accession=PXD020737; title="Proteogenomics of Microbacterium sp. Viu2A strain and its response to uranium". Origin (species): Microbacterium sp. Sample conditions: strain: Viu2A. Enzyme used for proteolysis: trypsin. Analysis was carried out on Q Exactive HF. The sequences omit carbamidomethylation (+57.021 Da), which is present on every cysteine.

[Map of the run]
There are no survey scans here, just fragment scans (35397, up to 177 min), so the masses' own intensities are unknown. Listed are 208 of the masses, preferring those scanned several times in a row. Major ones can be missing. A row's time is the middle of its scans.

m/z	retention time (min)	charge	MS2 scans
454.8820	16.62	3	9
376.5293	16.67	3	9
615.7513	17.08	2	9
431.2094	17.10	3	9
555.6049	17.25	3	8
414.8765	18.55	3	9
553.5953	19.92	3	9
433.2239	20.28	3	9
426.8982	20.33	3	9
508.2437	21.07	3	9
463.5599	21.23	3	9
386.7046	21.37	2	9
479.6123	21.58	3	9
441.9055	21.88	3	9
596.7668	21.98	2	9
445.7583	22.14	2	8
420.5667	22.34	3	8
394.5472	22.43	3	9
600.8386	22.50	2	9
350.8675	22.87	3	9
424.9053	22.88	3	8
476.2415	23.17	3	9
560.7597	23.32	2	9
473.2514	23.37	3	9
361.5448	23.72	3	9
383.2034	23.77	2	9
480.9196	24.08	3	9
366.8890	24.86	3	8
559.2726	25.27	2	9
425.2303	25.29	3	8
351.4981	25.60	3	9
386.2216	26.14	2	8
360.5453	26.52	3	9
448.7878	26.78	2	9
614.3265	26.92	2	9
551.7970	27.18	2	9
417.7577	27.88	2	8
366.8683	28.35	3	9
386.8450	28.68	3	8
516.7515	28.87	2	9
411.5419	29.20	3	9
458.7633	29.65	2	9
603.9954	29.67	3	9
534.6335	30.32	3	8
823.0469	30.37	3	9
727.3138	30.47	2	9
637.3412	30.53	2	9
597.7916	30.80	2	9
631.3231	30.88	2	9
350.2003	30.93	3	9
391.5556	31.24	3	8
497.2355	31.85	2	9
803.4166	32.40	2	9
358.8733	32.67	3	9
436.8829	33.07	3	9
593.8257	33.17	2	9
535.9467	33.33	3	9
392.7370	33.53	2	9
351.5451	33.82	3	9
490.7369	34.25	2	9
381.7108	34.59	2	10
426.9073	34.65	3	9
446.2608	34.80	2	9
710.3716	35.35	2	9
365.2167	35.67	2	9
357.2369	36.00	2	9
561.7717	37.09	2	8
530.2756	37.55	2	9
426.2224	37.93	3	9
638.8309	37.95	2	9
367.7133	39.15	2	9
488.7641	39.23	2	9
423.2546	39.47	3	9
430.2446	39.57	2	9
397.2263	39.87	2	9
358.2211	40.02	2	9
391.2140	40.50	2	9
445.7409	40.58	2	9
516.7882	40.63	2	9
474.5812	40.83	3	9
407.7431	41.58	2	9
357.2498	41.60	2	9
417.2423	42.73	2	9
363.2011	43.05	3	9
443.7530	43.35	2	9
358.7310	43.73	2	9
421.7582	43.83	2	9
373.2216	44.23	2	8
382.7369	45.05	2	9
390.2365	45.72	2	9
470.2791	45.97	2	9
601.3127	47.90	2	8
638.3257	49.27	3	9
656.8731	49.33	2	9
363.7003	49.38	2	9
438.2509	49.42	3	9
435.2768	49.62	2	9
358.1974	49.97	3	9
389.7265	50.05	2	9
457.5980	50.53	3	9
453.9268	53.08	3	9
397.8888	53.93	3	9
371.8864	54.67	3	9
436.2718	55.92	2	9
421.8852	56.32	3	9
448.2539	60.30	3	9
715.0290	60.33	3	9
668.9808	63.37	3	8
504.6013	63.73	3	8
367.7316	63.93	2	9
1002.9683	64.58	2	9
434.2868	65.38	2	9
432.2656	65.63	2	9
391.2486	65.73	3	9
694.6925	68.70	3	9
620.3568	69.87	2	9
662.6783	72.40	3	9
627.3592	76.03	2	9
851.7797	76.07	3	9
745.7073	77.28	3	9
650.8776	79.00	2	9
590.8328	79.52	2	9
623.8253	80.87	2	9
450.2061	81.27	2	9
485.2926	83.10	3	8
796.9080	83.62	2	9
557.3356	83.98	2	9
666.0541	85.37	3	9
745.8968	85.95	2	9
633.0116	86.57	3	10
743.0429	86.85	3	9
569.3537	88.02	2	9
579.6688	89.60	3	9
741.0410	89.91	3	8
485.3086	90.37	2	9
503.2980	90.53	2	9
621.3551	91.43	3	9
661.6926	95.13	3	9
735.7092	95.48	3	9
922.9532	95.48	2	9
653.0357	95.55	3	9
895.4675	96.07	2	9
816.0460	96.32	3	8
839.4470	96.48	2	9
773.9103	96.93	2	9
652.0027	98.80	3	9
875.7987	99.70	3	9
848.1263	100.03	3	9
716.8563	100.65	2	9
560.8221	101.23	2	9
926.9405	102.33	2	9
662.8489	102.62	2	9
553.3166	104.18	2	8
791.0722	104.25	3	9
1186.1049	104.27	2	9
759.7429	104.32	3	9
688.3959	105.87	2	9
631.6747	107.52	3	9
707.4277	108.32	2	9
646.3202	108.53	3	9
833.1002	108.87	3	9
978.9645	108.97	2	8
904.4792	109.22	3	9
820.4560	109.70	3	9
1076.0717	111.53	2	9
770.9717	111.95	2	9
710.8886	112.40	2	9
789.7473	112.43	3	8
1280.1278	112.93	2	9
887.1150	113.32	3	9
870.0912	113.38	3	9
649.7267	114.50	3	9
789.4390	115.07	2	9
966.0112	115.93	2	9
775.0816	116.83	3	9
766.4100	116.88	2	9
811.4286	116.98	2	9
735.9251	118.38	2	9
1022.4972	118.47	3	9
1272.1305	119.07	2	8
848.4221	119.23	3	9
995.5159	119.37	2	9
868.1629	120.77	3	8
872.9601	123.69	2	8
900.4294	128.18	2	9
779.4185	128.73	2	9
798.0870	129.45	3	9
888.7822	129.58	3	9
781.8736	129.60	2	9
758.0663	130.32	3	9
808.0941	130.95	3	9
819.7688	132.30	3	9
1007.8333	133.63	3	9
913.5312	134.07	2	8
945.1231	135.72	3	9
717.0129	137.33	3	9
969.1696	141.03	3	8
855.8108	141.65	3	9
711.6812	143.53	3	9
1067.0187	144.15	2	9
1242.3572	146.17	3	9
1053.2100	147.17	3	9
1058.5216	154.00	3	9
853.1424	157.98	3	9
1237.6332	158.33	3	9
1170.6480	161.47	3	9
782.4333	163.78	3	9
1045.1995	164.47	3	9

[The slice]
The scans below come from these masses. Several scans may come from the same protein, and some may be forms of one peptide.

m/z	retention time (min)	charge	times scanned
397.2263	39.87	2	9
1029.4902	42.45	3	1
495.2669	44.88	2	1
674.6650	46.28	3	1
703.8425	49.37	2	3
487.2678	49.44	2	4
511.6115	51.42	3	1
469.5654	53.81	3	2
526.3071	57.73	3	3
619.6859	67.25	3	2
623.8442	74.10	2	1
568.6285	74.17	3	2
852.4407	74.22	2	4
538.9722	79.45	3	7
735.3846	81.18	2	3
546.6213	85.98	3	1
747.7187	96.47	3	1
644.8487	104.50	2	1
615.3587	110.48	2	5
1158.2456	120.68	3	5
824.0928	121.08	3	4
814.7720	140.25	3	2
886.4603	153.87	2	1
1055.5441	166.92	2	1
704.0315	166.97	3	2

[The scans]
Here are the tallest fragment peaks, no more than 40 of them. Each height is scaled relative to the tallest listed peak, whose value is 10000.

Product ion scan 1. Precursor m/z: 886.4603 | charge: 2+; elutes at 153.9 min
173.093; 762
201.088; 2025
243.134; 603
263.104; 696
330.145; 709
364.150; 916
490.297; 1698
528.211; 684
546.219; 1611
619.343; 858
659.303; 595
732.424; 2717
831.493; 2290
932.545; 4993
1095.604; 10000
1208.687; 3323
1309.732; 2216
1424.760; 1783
Peptide: EAFDTLYTVLETLTR
Match probability: 99%
Explained peaks: y9+ (1095.604), y8+ (932.545), y10+ (1208.687), y6+ (732.424), y7+ (831.493), y11+ (1309.732), b2+ (201.088), y12+ (1424.760), y4+ (490.297), b5-H2O+ (546.219), int. FDT (364.150), y5+ (619.343), a2+ (173.093), b3-H2O+ (330.145), int. FD (263.104), int. LE (243.134), b6-H2O+ (659.303)

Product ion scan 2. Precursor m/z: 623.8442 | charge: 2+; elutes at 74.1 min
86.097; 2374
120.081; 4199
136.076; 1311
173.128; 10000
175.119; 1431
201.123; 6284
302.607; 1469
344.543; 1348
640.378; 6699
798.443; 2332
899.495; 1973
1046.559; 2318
Peptide: SLFTSAPASLPR
Match probability: 90%
Explained peaks: a2+ (173.128), y6+ (640.378), b2+ (201.123), imm F (120.081), imm L/I (86.097), y8+ (798.443), y10+ (1046.559), y9+ (899.495), y1+ (175.119)

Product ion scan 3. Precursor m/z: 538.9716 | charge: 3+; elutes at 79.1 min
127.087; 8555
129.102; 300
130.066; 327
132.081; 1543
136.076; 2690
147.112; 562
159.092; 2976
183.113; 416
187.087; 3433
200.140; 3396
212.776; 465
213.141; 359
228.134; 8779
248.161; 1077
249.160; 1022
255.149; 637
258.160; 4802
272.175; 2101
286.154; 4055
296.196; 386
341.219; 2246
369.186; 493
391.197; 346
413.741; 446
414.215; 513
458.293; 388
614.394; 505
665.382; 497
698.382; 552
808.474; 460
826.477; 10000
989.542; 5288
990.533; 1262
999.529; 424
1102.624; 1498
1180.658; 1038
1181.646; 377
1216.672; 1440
Peptide: VWINIYPDRPLTK
Match probability: 99%
Explained peaks: y7+ (826.477), int. IN (228.134), y8+ (989.542), a2+ (258.160), b2+ (286.154), int. IN-CO (200.140), imm W (159.092), imm Y (136.076), int. INI (341.219), y9+ (1102.624), y10+ (1216.672), y2+ (248.161), y1+ (147.112), int. WIN (414.215), y5+ (614.394), y11++ (665.382), int. PDR (369.186), y7-H2O+ (808.474), y7++ (413.741), y4+ (458.293), int. NIY (391.197), y1-H2O+ (129.102)

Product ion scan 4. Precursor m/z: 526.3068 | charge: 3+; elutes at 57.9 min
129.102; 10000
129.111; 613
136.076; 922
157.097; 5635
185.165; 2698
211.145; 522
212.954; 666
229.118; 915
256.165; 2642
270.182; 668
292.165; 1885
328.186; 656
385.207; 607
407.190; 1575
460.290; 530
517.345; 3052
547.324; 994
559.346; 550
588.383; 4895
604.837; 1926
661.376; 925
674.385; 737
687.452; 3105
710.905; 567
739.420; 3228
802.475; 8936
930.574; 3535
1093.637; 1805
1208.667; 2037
Peptide: VGVIDYKDVATLRK
Match probability: 99%
Explained peaks: a2+ (129.102), y7+ (802.475), b2+ (157.097), y5+ (588.383), y8+ (930.574), y13++ (739.420), y6+ (687.452), y4+ (517.345), b3+ (256.165), y10+ (1208.667), y10++ (604.837), int. YK (292.165), y9+ (1093.637), int. DYK (407.190), y9++ (547.324), y11++ (661.376), imm Y (136.076), int. ID (229.118), int. GVI (270.182), int. VID (328.186), int. GVID (385.207), y12++ (710.905)

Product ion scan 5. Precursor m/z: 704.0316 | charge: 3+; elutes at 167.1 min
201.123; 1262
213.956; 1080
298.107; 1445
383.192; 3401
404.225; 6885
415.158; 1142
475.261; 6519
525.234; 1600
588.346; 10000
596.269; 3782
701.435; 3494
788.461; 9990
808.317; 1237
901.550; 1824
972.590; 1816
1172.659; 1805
Peptide: (-17.03)-QADLNANDIEAAISIIAGTAR
Match probability: 99%
Explained peaks: y6+ (588.346), y8+ (788.461), y4+ (404.225), y5+ (475.261), b6+ (596.269), y7+ (701.435), y9+ (901.550), y10+ (972.590), y12+ (1172.659), b5+ (525.234), b3+ (298.107), int. IS (201.123), b8-NH3+ (808.317), int. NAND (415.158)

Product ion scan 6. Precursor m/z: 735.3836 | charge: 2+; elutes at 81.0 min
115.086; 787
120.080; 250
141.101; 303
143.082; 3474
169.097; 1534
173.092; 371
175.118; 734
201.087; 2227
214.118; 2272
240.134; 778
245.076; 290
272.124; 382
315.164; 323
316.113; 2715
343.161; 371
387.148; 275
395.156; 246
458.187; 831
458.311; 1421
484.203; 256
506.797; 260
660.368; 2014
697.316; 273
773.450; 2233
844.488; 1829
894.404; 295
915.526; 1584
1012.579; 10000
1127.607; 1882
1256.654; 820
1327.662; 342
Peptide: no reliable match

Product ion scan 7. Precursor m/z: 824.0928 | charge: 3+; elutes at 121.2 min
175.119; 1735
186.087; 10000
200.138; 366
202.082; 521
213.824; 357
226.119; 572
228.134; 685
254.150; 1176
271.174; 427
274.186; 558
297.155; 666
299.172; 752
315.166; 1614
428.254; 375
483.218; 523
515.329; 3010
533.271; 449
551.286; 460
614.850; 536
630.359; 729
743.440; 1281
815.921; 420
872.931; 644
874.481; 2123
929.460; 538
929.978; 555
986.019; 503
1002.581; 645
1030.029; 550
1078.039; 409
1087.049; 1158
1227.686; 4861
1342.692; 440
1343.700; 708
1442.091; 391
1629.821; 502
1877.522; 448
Peptide: ANINSLLDSAEDPQKMIDQLVR
Match probability: 99%
Explained peaks: b2+ (186.087), y10+ (1227.686), y4+ (515.329), y7+ (874.481), y1+ (175.119), int. INS (315.166), y6+ (743.440), b3+ (299.172), y5+ (630.359), int. NI (228.134), int. INS-H2O (297.155), y8+ (1002.581), y15++ (872.931), int. PQ (226.119), y2+ (274.186), y16++ (929.460), b5-NH3+ (483.218), int. NS (202.082), y17++ (986.019), y14+ (1629.821), a3+ (271.174), y19-NH3++ (1078.039), int. NI-CO (200.138)

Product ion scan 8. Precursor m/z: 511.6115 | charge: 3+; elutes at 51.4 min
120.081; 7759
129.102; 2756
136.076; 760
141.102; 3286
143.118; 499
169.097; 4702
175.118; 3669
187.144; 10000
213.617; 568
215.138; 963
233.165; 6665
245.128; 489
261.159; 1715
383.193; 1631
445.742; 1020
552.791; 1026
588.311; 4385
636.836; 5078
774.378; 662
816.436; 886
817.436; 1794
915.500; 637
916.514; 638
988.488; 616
Peptide: IFPAVDVNASSTRR
Match probability: 90%
Explained peaks: imm F (120.081), a2+ (233.165), y12++ (636.836), int. PA (169.097), y11++ (588.311), y1+ (175.118), int. PA-CO (141.102), b2+ (261.159), int. PAVD (383.193), y10++ (552.791), y8++ (445.742), y7-NH3+ (774.378), y9-NH3+ (988.488), int. FP (245.128)

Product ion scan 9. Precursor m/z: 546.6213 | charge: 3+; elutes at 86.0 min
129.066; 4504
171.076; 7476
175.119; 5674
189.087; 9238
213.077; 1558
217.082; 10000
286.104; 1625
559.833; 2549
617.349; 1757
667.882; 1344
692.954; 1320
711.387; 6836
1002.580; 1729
Peptide: TDSTDVLDRYILAR
Match probability: 90%
Explained peaks: b2+ (217.082), a2+ (189.087), y12++ (711.387), y1+ (175.119), y9++ (559.833), y10++ (617.349), y8-NH3+ (1002.580), b3-H2O+ (286.104), y11++ (667.882)

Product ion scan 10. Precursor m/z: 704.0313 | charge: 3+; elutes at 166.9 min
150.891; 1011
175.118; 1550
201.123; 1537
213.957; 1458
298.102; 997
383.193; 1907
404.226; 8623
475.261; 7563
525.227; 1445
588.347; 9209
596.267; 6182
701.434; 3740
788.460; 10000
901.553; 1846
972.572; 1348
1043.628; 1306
The same precursor as scan 5 and at about the same time. Recurring here: scan 5's b6+, y4+, y5+, y6+, y7+, y8+, y9+ and y10+.
Peptide: (-17.03)-QADLNANDIEAAISIIAGTAR
Match probability: 99%
Explained peaks: y8+ (788.460), y6+ (588.347), y4+ (404.226), y5+ (475.261), b6+ (596.267), y7+ (701.434), y9+ (901.553), y1+ (175.118), int. IS (201.123), b5+ (525.227), y10+ (972.572), y11+ (1043.628), b3+ (298.102)

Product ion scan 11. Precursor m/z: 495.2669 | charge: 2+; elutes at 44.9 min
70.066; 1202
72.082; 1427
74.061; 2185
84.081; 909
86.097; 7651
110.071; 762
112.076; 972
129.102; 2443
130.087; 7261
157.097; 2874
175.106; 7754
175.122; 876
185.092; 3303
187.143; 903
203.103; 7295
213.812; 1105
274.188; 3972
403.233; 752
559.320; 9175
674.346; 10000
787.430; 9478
Peptide: TTLDGVEVR
Match probability: 99%
Explained peaks: y6+ (674.346), y7+ (787.430), y5+ (559.320), a2+ (175.106), imm L/I (86.097), b2+ (203.103), y2+ (274.188), b2-H2O+ (185.092), int. GV (157.097), int. GV-CO (129.102), a1+ (74.061), imm V (72.082), y1+ (175.122), y3+ (403.233)

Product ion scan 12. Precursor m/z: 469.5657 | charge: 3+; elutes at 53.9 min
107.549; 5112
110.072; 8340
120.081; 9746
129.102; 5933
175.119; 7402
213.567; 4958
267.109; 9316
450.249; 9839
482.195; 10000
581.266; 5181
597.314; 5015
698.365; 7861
Peptide: HETNVQTFFQR
Match probability: 99%
Explained peaks: b4+ (482.195), y3+ (450.249), imm F (120.081), b2+ (267.109), imm H (110.072), y5+ (698.365), y1+ (175.119), b5+ (581.266), y4+ (597.314)

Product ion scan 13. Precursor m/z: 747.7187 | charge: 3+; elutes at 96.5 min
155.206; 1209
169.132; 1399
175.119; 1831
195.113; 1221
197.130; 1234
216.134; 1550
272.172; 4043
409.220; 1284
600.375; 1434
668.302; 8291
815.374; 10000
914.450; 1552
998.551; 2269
Peptide: SKLTGIAPTEITDVFGSDAYR
Match probability: 90%
Explained peaks: y7+ (815.374), y6+ (668.302), b10+ (998.551), y1+ (175.119), y8+ (914.450), b2+ (216.134), b6+ (600.375), y3+ (409.220)

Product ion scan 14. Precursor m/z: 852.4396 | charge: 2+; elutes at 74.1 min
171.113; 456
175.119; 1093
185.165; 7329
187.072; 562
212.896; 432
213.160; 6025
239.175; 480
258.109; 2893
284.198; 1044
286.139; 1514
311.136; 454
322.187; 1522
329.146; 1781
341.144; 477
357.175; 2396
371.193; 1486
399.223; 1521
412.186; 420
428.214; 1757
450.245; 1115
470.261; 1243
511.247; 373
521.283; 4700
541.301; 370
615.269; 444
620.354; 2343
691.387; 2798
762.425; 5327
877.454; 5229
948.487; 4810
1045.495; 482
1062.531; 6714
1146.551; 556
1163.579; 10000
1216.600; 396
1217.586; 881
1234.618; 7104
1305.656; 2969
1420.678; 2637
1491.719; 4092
Peptide: IVADAATNADAAVAQFR
Match probability: 99%
Explained peaks: y11+ (1163.579), a2+ (185.165), y12+ (1234.618), y10+ (1062.531), b2+ (213.160), y7+ (762.425), y8+ (877.454), y9+ (948.487), y4+ (521.283), y15+ (1491.719), y13+ (1305.656), int. ADA (258.109), y6+ (691.387), y14+ (1420.678), int. VADA (357.175), y5+ (620.354), int. ADAA (329.146), y2+ (322.187), b4+ (399.223), int. VAD (286.139), b5+ (470.261), y3+ (450.245), y1+ (175.119), b3+ (284.198), y12-NH3+ (1217.586), int. AD (187.072), y11-NH3+ (1146.551), int. VA (171.113), y12-H2O+ (1216.600), b6+ (541.301)

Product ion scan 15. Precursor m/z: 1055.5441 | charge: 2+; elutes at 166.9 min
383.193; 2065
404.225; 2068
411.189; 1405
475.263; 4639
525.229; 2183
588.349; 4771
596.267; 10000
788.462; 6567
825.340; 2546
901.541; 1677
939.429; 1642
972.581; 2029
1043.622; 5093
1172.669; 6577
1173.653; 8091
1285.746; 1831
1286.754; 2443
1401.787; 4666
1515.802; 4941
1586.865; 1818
Same neutral mass as scan 5, in a different charge state and at about the same time. Shared peaks include scan 5's b6+, y4+, y5+, y6+, y8+, y9+, y10+ and y12+.
Peptide: (-17.03)-QADLNANDIEAAISIIAGTAR
Match probability: 99%
Explained peaks: b6+ (596.267), y12+ (1172.669), y8+ (788.462), y11+ (1043.622), y6+ (588.349), y5+ (475.263), b8+ (825.340), y13+ isotope (1286.754), b5+ (525.229), y4+ (404.225), a4+ (383.193), y10+ (972.581), y13+ (1285.746), y9+ (901.541), b4+ (411.189)

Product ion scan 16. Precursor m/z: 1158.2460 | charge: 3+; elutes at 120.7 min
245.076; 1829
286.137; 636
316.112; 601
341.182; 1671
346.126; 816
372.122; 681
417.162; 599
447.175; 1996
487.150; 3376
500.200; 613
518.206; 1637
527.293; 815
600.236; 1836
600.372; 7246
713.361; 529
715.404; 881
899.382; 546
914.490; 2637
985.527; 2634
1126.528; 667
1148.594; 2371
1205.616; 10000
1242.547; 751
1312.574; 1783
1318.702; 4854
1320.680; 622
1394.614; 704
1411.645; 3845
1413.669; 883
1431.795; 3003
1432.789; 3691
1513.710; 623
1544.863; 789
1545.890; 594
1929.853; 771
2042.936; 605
Peptide: unidentified

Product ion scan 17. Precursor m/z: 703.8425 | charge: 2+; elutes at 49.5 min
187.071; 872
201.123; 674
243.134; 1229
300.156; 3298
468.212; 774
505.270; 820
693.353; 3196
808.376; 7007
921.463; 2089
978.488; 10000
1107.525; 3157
Peptide: ADLEGLDSTTASAR
Match probability: 99%
Explained peaks: y10+ (978.488), y8+ (808.376), b3+ (300.156), y7+ (693.353), y11+ (1107.525), y9+ (921.463), int. LE (243.134), b2+ (187.071), y5+ (505.270), b5-H2O+ (468.212)

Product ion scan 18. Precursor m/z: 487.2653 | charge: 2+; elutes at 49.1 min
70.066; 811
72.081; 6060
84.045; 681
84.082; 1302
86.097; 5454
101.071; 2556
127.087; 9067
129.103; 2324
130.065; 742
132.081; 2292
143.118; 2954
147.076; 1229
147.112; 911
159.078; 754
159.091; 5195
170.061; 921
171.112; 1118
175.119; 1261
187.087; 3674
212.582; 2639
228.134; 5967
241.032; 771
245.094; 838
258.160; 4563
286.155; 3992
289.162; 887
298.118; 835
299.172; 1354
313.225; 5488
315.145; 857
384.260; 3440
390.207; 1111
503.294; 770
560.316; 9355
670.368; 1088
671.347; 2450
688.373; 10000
Peptide: VWQGLTGGR
Match probability: 99%
Explained peaks: y7+ (688.373), y6+ (560.316), imm V (72.081), imm L/I (86.097), imm W (159.091), a2+ (258.160), b2+ (286.155), int. GL-CO (143.118), imm Q (101.071), y7-NH3+ (671.347), int. QGL (299.172), y1+ (175.119), int. GL (171.112), y4+ (390.207), y7-H2O+ (670.368), y3+ (289.162), int. WQ (315.145), y5+ (503.294), int. TG (159.078), imm Q-NH3 (84.045)

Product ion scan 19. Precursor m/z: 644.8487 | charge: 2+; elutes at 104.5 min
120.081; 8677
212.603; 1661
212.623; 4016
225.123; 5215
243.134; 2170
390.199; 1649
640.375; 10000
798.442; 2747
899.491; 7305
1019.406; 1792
Relative to scan 2, this peptide measures about 42.01 Da heavier. The peaks in common include that scan's y6+, y8+ and y9+. Moved by the same mass: scan 2's b2+ to 243.134.
Peptide: (+42.01)-SLFTSAPASLPR
Match probability: 90%
Explained peaks: y6+ (640.375), imm F (120.081), y9+ (899.491), b2-H2O+ (225.123), y8+ (798.442), b2+ (243.134), b3+ (390.199)

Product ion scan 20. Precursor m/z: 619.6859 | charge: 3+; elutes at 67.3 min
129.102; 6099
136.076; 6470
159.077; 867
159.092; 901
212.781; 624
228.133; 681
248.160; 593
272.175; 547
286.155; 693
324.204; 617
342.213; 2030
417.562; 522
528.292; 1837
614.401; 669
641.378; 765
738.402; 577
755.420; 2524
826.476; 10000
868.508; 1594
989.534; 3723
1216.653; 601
Relative to scan 3, the neutral mass is about 242.14 Da heavier. The peaks in common include that scan's y2+, y5+, y7+, y8+ and y10+. Moved by the same mass: that scan's b2+ to 528.292 (b5+ here).
Peptide: GGKVWINIYPDRPLTK
Match probability: 99%
Explained peaks: y7+ (826.476), imm Y (136.076), y1-H2O+ (129.102), y8+ (989.534), b7+ (755.420), b4+ (342.213), b5+ (528.292), b8+ (868.508), imm W (159.092), b6+ (641.378), int. VW (286.155), int. IN (228.133), y5+ (614.401), b4-H2O+ (324.204), y10+ (1216.653), y2+ (248.160), b7-NH3+ (738.402)

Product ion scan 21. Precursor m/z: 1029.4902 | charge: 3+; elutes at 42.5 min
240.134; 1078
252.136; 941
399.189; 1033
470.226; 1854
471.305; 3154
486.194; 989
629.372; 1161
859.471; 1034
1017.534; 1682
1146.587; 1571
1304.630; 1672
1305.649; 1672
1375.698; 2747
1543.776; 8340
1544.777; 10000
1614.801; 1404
Peptide: LSETQNDQSAPTAEAPAASAESATESAPARK
Match probability: 90%
Explained peaks: y16+ isotope (1544.777), y16+ (1543.776), y4+ (471.305), y14+ (1375.698), int. PTAEA (470.226), y10+ (1017.534), y13+ (1304.630), y11+ (1146.587), y17+ (1614.801), y6+ (629.372), int. APA (240.134), y8+ (859.471), int. PTAE (399.189), int. QNDQ (486.194)

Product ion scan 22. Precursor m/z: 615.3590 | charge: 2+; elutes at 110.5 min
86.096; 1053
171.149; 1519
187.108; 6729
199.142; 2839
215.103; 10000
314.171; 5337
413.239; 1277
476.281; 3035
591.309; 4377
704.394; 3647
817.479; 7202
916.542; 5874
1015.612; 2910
Peptide: DVVVLLDSITR
Match probability: 99%
Explained peaks: b2+ (215.103), y7+ (817.479), a2+ (187.108), y8+ (916.542), b3+ (314.171), y5+ (591.309), y6+ (704.394), y4+ (476.281), y9+ (1015.612), int. VV (199.142), int. VV-CO (171.149), b4+ (413.239), imm L/I (86.096)

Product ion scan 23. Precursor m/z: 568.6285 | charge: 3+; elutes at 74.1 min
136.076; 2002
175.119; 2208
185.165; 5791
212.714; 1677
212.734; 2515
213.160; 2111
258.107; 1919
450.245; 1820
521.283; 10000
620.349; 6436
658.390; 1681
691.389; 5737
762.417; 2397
Same neutral mass as scan 14, at another charge and at about the same time. Shared peaks include that scan's b2+, y1+, y3+, y4+, y5+, y6+ and y7+.
Peptide: IVADAATNADAAVAQFR
Match probability: 90%
Explained peaks: y4+ (521.283), y5+ (620.349), a2+ (185.165), y6+ (691.389), y7+ (762.417), y1+ (175.119), b2+ (213.160), int. ADA (258.107), y3+ (450.245)

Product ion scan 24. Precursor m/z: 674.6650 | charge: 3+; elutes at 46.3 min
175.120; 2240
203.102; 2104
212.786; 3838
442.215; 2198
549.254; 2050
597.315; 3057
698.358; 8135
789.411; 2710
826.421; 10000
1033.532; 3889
Compared with scan 12, this peptide measures about 615.30 Da heavier. The peaks in common include that scan's y1+, y4+ and y5+.
Peptide: TTQERHETNVQTFFQR
Match probability: 90%
Explained peaks: y6+ (826.421), y5+ (698.358), y4+ (597.315), y1+ (175.120), b2+ (203.102), b9++ (549.254)

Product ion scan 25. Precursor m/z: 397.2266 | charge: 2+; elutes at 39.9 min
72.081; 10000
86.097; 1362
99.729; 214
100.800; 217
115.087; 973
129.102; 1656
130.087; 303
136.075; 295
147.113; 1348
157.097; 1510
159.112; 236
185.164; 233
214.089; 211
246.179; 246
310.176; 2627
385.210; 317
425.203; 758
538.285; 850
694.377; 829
Relative to scan 4, this peptide measures about 783.46 Da lighter. The peaks in common include scan 4's b2+. Shifted by that mass: scan 4's y8+ to 147.113 (y1+ here), y9+ to 310.176 (y2+ here), y10+ to 425.203 (y3+ here).
Peptide: VGVIDYK
Match probability: 99%
Explained peaks: imm V (72.081), y2+ (310.176), a2+ (129.102), b2+ (157.097), imm L/I (86.097), y1+ (147.113), y4+ (538.285), y6+ (694.377), y3+ (425.203), int. GVID (385.210), y1-NH3+ (130.087), imm Y (136.075)

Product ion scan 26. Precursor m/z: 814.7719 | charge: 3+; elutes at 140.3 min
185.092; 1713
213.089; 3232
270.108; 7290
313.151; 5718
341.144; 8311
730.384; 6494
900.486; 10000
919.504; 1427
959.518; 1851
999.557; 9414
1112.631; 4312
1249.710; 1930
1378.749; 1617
Peptide: ALPDGAPTELVEHLVGIGEAVAAGR
Match probability: 90%
Explained peaks: y10+ (900.486), y11+ (999.557), int. PDGA (341.144), int. PDG (270.108), y8+ (730.384), y12+ (1112.631), int. PD (213.089), y13+ (1249.710), y19++ (959.518), int. PD-CO (185.092), y14+ (1378.749)

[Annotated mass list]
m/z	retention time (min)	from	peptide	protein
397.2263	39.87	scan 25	VGVIDYK	rpsR
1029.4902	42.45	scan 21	LSETQNDQSAPTAEAPAASAESATESAPARK	rho
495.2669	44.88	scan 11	TTLDGVEVR	paaE
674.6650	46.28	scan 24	TTQERHETNVQTFFQR	metG
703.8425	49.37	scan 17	ADLEGLDSTTASAR	ileS
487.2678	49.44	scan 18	VWQGLTGGR	ileS
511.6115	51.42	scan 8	IFPAVDVNASSTRR	rho
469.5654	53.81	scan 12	HETNVQTFFQR	metG
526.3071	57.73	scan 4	VGVIDYKDVATLRK	rpsR
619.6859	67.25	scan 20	GGKVWINIYPDRPLTK	rplP
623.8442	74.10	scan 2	SLFTSAPASLPR	paaE
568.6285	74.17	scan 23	IVADAATNADAAVAQFR	metG
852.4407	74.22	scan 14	IVADAATNADAAVAQFR	metG
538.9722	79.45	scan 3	VWINIYPDRPLTK	rplP
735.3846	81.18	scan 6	unknown	-
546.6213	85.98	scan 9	TDSTDVLDRYILAR	ileS
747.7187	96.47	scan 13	SKLTGIAPTEITDVFGSDAYR	metG
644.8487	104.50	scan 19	(+42.01)-SLFTSAPASLPR	paaE
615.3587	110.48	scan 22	DVVVLLDSITR	rho
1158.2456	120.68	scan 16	unknown	-
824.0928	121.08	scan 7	ANINSLLDSAEDPQKMIDQLVR	PspA/IM30 family protein (A0AAD3X4A0)
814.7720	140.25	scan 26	ALPDGAPTELVEHLVGIGEAVAAGR	hisS
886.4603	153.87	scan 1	EAFDTLYTVLETLTR	ileS
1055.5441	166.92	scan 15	(-17.03)-QADLNANDIEAAISIIAGTAR	rplK
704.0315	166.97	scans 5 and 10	(-17.03)-QADLNANDIEAAISIIAGTAR	rplK

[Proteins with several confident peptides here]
- Scans 1, 9, 17 and 18: 4 peptides of Isoleucine--tRNA ligase (ileS, A0ACD4BAE7, Microbacterium maritypicum). These scans cover residues 736-749, 759-772, 804-818 and 831-839 of its 1129 residues.
- Scans 2, 11 and 19: 2 peptides of Phenylacetic acid degradation protein (paaE, A0A4Y4B7K5, Microbacterium maritypicum). These scans cover residues 2-13 and 70-78 of its 387 residues.
- Scans 3 and 20: 2 peptides of 50S ribosomal protein L16 (rplP, A0ACD4B4L4, Microbacterium maritypicum). These scans cover residues 61-76 of its 139 residues.
- Scans 4 and 25: 2 peptides of 30S ribosomal protein S18 (rpsR, A0ACD4B6I2, Microbacterium maritypicum). These scans cover residues 27-40 of its 84 residues.
- Scans 8, 21 and 22: 3 peptides of Transcription termination factor Rho (rho, A0A4Y4B8I8, Microbacterium maritypicum). These scans cover residues 4-34, 460-470 and 555-568 of its 636 residues.
- Scans 12, 13, 14, 23 and 24: 4 peptides of Methionine--tRNA ligase (metG, A0AAD3X567, Microbacterium maritypicum). These scans cover residues 98-113, 309-329 and 396-412 of its 530 residues.